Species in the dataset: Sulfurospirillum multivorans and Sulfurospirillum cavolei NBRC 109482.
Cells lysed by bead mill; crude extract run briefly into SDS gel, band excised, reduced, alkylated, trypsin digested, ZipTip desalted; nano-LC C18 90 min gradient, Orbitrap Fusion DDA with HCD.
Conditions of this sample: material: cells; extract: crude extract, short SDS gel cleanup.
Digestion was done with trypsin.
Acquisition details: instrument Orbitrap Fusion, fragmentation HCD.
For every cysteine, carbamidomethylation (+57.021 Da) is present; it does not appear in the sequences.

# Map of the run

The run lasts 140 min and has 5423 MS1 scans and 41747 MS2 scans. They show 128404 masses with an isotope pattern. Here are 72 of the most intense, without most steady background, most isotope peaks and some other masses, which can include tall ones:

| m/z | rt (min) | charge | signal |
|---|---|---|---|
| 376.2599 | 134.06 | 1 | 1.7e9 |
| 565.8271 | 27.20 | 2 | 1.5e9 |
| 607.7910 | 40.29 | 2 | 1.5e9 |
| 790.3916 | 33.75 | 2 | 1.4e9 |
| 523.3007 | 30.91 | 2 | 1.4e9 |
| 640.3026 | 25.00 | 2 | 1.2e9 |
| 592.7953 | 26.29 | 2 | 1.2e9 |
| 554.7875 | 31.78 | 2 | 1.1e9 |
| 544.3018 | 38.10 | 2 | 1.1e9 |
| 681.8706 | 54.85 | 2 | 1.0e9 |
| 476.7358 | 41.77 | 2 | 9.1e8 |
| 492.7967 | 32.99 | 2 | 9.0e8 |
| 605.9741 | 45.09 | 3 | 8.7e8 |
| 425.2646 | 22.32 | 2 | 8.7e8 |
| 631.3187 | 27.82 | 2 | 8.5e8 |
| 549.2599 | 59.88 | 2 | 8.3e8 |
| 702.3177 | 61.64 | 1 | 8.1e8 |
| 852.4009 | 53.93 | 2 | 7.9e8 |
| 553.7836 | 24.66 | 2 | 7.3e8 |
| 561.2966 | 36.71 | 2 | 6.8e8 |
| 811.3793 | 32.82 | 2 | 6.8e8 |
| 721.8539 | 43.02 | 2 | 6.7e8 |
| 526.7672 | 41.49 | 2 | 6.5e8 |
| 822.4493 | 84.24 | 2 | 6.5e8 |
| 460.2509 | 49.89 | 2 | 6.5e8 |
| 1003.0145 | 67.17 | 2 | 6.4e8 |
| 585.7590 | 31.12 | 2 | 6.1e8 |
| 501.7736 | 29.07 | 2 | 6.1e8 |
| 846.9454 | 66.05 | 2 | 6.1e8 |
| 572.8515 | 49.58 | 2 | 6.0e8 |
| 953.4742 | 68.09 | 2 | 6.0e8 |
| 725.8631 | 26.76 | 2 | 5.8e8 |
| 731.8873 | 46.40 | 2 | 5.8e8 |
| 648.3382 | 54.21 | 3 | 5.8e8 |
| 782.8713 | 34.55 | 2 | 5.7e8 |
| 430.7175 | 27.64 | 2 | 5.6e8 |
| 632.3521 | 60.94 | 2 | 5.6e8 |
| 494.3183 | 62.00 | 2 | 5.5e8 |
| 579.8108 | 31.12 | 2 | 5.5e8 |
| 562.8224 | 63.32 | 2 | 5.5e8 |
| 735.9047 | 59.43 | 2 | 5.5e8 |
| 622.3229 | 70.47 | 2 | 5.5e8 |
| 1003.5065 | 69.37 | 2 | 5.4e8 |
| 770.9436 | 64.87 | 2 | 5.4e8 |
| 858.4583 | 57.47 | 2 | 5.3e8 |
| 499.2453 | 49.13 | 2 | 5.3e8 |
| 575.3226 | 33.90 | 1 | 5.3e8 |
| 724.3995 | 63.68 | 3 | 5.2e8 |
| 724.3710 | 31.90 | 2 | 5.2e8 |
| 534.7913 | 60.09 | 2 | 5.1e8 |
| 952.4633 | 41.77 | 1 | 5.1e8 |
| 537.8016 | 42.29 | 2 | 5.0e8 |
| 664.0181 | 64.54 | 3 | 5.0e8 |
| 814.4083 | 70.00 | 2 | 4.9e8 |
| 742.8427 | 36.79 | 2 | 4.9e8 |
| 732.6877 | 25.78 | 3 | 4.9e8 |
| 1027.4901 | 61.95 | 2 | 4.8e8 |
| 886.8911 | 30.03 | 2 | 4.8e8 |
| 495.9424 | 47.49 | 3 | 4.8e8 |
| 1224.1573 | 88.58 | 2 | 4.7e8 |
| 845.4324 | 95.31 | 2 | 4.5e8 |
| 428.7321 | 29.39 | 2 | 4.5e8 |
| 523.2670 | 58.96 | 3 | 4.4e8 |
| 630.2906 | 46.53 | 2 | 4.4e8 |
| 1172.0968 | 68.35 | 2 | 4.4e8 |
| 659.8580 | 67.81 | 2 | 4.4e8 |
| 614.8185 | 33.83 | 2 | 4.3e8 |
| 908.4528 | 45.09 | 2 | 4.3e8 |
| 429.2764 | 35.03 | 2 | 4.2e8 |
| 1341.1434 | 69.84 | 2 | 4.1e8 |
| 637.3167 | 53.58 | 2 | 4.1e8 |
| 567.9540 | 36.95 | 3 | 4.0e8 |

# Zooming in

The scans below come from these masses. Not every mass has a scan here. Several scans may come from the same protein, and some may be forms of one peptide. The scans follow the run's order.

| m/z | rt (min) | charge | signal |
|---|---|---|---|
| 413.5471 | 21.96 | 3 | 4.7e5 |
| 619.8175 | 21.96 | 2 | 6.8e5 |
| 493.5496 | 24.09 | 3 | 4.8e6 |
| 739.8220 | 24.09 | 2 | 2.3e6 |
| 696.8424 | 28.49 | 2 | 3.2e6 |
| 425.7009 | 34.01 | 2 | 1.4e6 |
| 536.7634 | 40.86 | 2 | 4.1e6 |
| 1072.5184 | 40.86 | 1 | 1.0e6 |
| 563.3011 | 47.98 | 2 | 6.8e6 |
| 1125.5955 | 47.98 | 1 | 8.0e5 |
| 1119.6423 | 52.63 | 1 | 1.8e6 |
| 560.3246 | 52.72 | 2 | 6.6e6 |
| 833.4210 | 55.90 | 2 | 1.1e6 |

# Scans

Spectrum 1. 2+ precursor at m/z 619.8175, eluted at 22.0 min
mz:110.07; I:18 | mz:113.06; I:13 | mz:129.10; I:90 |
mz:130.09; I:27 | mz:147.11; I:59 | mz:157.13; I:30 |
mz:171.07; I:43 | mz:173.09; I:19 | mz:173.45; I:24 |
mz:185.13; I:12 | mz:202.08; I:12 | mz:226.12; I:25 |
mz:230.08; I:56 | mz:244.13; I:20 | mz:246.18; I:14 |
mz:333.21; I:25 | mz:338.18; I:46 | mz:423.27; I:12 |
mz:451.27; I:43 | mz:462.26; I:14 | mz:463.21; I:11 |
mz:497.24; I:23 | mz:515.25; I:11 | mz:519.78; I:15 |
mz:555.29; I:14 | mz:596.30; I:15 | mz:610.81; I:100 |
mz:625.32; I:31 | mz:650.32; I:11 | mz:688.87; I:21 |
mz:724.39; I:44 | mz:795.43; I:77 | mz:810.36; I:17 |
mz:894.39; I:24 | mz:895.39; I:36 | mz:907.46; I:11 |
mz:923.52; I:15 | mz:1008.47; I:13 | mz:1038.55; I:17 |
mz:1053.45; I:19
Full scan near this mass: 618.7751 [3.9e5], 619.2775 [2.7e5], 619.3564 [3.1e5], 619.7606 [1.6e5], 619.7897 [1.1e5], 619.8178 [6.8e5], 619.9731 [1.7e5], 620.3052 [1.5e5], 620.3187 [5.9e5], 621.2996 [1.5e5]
Sequence: EADKAVYESVK - 0.99
Peak identities:
  610.81 parent-H2O 2+
  129.10 y(1)-H2O
  795.43 y(7)
  147.11 y(1)
  724.39 y(6)
  625.32 y(5)
  130.09 y(1)-NH3
  333.21 y(3)
  244.13 DK internal
  173.09 a(2)
  1038.55 y(9)
  923.52 y(8)
  519.78 y(9) 2+
  596.30 b(6)-H2O
  246.18 y(2)
  555.29 y(10) 2+
  515.25 b(5)

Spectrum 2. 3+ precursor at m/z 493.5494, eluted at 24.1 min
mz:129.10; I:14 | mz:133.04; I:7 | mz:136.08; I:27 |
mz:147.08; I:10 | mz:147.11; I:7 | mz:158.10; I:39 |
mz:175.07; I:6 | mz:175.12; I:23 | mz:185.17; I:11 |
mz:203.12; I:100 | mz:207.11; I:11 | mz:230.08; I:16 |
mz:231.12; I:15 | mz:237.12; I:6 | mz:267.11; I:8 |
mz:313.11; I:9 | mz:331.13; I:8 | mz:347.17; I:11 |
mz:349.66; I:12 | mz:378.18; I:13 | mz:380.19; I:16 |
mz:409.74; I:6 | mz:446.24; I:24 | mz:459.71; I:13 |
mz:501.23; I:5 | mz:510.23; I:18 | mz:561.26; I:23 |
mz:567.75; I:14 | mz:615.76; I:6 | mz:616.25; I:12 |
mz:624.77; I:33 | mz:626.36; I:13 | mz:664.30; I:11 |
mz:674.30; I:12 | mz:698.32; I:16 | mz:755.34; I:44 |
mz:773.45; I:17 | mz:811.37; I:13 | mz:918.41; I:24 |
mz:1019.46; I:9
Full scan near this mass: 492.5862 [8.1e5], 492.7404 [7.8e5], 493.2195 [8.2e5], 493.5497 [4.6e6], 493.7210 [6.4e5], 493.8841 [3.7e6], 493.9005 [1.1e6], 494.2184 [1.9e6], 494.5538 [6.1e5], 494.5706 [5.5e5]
Sequence: MVNDTYGHDVGDR - 0.99
Peak identities:
  203.12 a(2)
  755.34 y(7)
  624.77 y(11) 2+
  136.08 immonium Y
  446.24 y(4)
  918.41 y(8)
  175.12 y(1)
  561.26 y(5)
  510.23 y(9) 2+
  230.08 ND internal
  698.32 y(6)
  231.12 b(2)
  567.75 y(10) 2+
  459.71 y(8) 2+
  378.18 y(7) 2+
  674.30 y(12) 2+
  616.25 y(11)-NH3 2+
  349.66 y(6) 2+
  347.17 y(3)
  1019.46 y(9)
  313.11 NDT-H2O internal
  331.13 NDT internal
  615.76 y(11)-H2O 2+
  501.23 y(9)-H2O 2+

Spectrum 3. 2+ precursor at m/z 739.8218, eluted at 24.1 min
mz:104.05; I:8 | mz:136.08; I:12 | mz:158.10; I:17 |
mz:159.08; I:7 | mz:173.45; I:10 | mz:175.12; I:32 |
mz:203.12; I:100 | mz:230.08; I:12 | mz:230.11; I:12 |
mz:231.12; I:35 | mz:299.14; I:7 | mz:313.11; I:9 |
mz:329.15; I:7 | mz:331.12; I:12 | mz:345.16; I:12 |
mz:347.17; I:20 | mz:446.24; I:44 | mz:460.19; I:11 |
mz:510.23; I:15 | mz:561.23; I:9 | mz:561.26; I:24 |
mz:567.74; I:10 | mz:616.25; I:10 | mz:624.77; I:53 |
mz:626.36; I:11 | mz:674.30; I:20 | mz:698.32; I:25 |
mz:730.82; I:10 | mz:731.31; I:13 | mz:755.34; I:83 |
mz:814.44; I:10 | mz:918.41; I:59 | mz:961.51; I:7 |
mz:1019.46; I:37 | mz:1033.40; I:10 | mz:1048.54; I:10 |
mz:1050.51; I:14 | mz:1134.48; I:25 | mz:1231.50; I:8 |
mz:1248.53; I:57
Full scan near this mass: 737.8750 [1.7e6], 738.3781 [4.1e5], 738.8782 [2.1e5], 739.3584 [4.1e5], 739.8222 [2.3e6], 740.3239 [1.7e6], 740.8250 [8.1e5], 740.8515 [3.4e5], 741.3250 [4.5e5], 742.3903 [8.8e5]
The same neutral mass as scan 2, in a different charge state and at about the same time. Recurring here: that scan's y(6), y(7), y(8), y(9), y(9) 2+, y(10) 2+, y(11) 2+ and y(12) 2+.
Sequence: MVNDTYGHDVGDR - 0.99
Peak identities:
  203.12 a(2)
  755.34 y(7)
  918.41 y(8)
  1248.53 y(11)
  624.77 y(11) 2+
  446.24 y(4)
  1019.46 y(9)
  231.12 b(2)
  175.12 y(1)
  698.32 y(6)
  1134.48 y(10)
  561.26 y(5)
  347.17 y(3)
  674.30 y(12) 2+
  510.23 y(9) 2+
  731.31 parent-NH3 2+
  136.08 immonium Y
  345.16 b(3)
  230.08 ND internal
  331.12 NDT internal
  460.19 b(4)
  730.82 parent-H2O 2+
  1033.40 b(9)
  616.25 y(11)-NH3 2+
  567.74 y(10) 2+
  313.11 NDT-H2O internal
  561.23 b(5)
  1231.50 y(11)-NH3
  104.05 immonium M
  329.15 VND internal

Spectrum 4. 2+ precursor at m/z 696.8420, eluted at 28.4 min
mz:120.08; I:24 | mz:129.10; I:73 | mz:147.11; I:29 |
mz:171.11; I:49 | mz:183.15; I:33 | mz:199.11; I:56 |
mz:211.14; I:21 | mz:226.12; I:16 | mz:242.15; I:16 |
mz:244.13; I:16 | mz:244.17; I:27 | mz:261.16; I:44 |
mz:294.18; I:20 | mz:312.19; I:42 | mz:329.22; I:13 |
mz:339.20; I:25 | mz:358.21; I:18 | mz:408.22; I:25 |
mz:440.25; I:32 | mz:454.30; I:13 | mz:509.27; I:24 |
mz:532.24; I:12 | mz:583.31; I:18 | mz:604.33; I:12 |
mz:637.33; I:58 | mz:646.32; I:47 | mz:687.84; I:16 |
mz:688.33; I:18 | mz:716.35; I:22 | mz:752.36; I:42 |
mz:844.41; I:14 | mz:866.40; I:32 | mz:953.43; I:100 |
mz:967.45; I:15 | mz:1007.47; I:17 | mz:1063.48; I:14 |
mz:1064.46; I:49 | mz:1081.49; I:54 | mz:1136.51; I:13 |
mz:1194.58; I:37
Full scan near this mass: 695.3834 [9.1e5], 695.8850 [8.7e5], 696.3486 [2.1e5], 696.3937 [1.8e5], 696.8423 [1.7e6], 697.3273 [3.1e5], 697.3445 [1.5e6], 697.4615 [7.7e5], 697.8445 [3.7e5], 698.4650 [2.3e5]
Sequence: TPIQSNN(deam)GATFNK - 0.99
Peak identities:
  953.43 y(9)
  129.10 y(1)-H2O
  637.33 y(6)
  199.11 b(2)
  1081.49 y(10)
  171.11 a(2)
  1064.46 y(10)-NH3
  646.32 y(12) 2+
  261.16 y(2)
  752.36 y(7)
  312.19 b(3)
  1194.58 y(11)
  183.15 PI-CO internal
  866.40 y(8)
  440.25 b(4)
  147.11 y(1)
  408.22 y(3)
  339.20 PIQ internal
  509.27 y(4)
  120.08 immonium F
  211.14 PI internal
  294.18 b(3)-H2O
  688.33 parent-NH3 2+
  242.15 IQ internal
  244.13 y(2)-NH3
  687.84 parent-H2O 2+
  967.45 b(10)-H2O
  1063.48 y(10)-H2O
  532.24 y(10)-H2O 2+

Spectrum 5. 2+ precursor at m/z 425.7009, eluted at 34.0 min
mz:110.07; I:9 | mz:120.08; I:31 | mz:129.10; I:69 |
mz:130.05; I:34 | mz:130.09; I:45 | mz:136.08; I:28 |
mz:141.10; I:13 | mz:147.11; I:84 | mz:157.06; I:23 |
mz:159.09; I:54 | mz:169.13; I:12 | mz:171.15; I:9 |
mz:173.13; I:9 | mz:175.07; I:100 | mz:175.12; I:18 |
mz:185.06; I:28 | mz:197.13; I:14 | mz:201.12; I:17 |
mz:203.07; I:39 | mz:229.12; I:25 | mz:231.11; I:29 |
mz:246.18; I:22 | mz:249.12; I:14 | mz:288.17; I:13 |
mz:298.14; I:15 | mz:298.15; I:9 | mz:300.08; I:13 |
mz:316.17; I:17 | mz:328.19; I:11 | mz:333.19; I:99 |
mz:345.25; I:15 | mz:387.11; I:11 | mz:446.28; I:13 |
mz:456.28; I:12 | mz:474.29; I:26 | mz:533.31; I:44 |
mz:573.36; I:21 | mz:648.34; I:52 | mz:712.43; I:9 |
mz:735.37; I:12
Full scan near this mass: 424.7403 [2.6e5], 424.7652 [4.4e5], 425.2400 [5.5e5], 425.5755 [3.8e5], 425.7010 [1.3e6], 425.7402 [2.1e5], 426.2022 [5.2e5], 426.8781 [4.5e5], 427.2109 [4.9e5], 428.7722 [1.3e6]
Sequence: DSDSIWK - 0.99
Peak identities:
  175.07 a(2)
  333.19 y(2)
  147.11 y(1)
  129.10 y(1)-H2O
  159.09 immonium W
  648.34 y(5)
  130.09 y(1)-NH3
  533.31 y(4)
  203.07 b(2)
  185.06 b(2)-H2O
  316.17 y(2)-NH3
  201.12 SI internal
  446.28 y(3)
  300.08 b(3)-H2O
  735.37 y(6)
  387.11 b(4)-H2O
  173.13 SI-CO internal

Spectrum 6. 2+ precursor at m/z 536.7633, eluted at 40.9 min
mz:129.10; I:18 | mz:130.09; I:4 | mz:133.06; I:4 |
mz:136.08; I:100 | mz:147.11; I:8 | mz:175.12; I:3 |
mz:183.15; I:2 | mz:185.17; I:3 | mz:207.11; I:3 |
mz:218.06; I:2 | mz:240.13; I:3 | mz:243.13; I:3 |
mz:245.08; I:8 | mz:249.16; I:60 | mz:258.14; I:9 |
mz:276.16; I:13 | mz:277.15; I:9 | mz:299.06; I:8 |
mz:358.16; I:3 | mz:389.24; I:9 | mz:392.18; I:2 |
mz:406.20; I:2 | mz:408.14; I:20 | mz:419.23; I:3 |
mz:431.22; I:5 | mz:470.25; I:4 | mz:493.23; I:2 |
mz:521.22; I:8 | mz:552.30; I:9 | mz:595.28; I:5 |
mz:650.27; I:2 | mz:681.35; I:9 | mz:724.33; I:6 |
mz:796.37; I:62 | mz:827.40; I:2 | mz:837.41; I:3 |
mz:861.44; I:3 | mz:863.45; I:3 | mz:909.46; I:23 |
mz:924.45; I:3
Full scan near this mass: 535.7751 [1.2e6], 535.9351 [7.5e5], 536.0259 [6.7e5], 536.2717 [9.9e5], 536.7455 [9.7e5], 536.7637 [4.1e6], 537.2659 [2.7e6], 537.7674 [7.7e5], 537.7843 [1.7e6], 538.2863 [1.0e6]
Sequence: YLDEYIEK - 0.99
Peak identities:
  136.08 immonium Y
  796.37 y(6)
  249.16 a(2)
  909.46 y(7)
  408.14 DEY internal
  129.10 y(1)-H2O
  276.16 y(2)
  258.14 y(2)-H2O
  681.35 y(5)
  552.30 y(4)
  277.15 b(2)
  389.24 y(3)
  521.22 b(4)
  245.08 DE internal
  147.11 y(1)
  130.09 y(1)-NH3
  243.13 IE internal
  358.16 LDE internal
  493.23 a(4)
  392.18 b(3)
  406.20 EYI internal

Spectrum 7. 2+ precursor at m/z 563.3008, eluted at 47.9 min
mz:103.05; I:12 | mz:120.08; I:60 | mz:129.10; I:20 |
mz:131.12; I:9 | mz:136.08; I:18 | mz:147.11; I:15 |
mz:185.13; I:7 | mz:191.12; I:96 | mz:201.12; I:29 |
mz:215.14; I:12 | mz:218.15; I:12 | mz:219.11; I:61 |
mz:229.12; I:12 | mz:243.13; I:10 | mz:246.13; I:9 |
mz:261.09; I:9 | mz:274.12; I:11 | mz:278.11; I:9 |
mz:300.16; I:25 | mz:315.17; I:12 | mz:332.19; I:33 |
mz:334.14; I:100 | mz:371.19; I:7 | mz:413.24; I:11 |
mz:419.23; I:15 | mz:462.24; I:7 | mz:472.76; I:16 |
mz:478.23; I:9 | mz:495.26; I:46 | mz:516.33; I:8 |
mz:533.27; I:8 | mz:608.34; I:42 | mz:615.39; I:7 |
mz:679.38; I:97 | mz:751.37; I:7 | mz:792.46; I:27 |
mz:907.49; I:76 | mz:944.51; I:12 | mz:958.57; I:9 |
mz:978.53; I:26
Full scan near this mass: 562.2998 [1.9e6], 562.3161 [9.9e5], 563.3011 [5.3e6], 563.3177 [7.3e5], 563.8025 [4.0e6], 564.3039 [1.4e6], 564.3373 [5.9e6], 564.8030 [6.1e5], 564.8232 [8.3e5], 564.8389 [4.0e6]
Sequence: FADIALYNAK - 0.99
Peak identities:
  334.14 b(3)
  679.38 y(6)
  191.12 a(2)
  907.49 y(8)
  219.11 b(2)
  120.08 immonium F
  495.26 y(4)
  608.34 y(5)
  332.19 y(3)
  201.12 y(2)-NH3
  792.46 y(7)
  978.53 y(9)
  300.16 ADI internal
  129.10 y(1)-H2O
  136.08 immonium Y
  147.11 y(1)
  315.17 y(3)-NH3
  229.12 DI internal
  218.15 y(2)
  413.24 DIAL internal
  278.11 YN internal
  478.23 y(4)-NH3
  462.24 ALYN internal
  185.13 IA internal
  371.19 ADIA internal

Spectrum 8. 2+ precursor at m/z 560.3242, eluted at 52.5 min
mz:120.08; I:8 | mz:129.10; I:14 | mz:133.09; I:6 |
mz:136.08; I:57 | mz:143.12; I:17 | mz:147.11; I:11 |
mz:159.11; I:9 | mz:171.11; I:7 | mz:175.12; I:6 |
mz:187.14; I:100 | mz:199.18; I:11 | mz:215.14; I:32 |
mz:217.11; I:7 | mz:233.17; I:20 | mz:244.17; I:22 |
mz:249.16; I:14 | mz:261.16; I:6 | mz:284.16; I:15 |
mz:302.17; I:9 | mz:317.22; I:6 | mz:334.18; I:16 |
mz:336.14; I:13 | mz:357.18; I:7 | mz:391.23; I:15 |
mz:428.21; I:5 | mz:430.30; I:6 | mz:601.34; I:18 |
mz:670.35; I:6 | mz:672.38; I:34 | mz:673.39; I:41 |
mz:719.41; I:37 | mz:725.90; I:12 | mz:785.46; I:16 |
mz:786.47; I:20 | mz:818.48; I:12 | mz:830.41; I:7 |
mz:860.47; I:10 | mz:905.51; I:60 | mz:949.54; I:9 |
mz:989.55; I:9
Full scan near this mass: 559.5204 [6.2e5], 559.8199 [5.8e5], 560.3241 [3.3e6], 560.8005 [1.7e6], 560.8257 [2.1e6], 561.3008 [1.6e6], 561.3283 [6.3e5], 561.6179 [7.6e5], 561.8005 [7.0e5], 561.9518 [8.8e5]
Sequence: TLSVGASIFPK - 0.99
Peak identities:
  187.14 a(2)
  905.51 y(9)
  719.41 y(7)
  215.14 b(2)
  244.17 y(2)
  233.17 IF-CO internal
  391.23 y(3)
  284.16 b(3)-H2O
  129.10 y(1)-H2O
  818.48 y(8)
  147.11 y(1)
  302.17 b(3)
  120.08 immonium F
  261.16 IF internal
Further peaks fit a co-eluting peptide: MGFLAAQLNR/2 at m/z 560.80, with y(1) 175.12, b(3) 336.14, y(5) 601.34, y(6) 672.38, y(7) 785.46, y(9) 989.55

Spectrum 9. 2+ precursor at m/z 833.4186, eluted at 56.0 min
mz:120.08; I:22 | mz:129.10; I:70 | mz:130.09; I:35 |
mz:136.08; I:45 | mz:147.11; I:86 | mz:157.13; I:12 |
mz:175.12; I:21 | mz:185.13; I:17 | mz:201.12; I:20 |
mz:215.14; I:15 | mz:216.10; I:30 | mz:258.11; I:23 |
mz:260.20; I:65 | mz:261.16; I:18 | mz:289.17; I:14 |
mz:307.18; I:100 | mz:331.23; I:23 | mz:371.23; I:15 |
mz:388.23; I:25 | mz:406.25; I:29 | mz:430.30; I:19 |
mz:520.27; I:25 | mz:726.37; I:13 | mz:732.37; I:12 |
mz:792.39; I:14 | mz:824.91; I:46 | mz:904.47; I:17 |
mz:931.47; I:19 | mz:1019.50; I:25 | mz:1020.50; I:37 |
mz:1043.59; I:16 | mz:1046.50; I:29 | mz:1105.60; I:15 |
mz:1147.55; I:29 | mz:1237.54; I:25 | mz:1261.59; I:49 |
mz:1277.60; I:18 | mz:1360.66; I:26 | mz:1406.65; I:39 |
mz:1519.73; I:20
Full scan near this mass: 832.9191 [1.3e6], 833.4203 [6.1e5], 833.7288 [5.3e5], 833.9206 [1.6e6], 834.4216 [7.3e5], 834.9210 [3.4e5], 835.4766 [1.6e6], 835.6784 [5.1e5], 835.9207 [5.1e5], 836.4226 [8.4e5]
Sequence: RFELNMLDEQ(deam)ELK - 0.75; else another sequence or form - 0.25
Peak identities:
  147.11 y(1)
  129.10 y(1)-H2O
  260.20 y(2)
  130.09 y(1)-NH3
  1019.50 b(8)
  120.08 immonium F
  904.47 b(7)
  371.23 y(3)-H2O

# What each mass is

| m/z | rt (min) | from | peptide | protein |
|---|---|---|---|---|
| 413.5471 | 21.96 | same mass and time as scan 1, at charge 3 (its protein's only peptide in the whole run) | EADKAVYESVK | Ribbon-helix-helix protein CopG domain-containing protein (A0AA86DXQ5) (rests on one peptide) |
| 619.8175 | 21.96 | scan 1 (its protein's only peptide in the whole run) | EADKAVYESVK | Ribbon-helix-helix protein CopG domain-containing protein (A0AA86DXQ5) (rests on one peptide) |
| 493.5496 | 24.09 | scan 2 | MVNDTYGHDVGDR | Diguanylate cyclase (A0AA86E073) |
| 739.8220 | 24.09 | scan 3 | MVNDTYGHDVGDR | Diguanylate cyclase (A0AA86E073) |
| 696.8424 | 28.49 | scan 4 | TPIQSNN(deam)GATFNK | Diguanylate cyclase (A0AA86E073) |
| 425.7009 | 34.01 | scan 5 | DSDSIWK | Diguanylate cyclase (A0AA86E073) |
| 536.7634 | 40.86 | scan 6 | YLDEYIEK | Diguanylate cyclase (A0AA86E073) |
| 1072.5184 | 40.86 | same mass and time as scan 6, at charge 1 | YLDEYIEK | Diguanylate cyclase (A0AA86E073) |
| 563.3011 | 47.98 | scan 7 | FADIALYNAK | Diguanylate cyclase (A0AA86E073) |
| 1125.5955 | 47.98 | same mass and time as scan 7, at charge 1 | FADIALYNAK | Diguanylate cyclase (A0AA86E073) |
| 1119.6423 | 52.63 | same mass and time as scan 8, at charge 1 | TLSVGASIFPK | Diguanylate cyclase (A0AA86E073) |
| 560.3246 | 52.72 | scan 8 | TLSVGASIFPK | Diguanylate cyclase (A0AA86E073) |
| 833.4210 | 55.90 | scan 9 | RFELNMLDEQ(deam)ELK (uncertain) | Diguanylate cyclase (A0AA86E073), if the peptide is right |

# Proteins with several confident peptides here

- Scans 2, 3, 4, 5, 6, 7 and 8: 6 peptides of Diguanylate cyclase (SMUL_2369, A0AA86E073). These scans cover residues 446-453, 477-489, 542-572 and 576-585 of its 609 residues. Scan 9 may belong here too.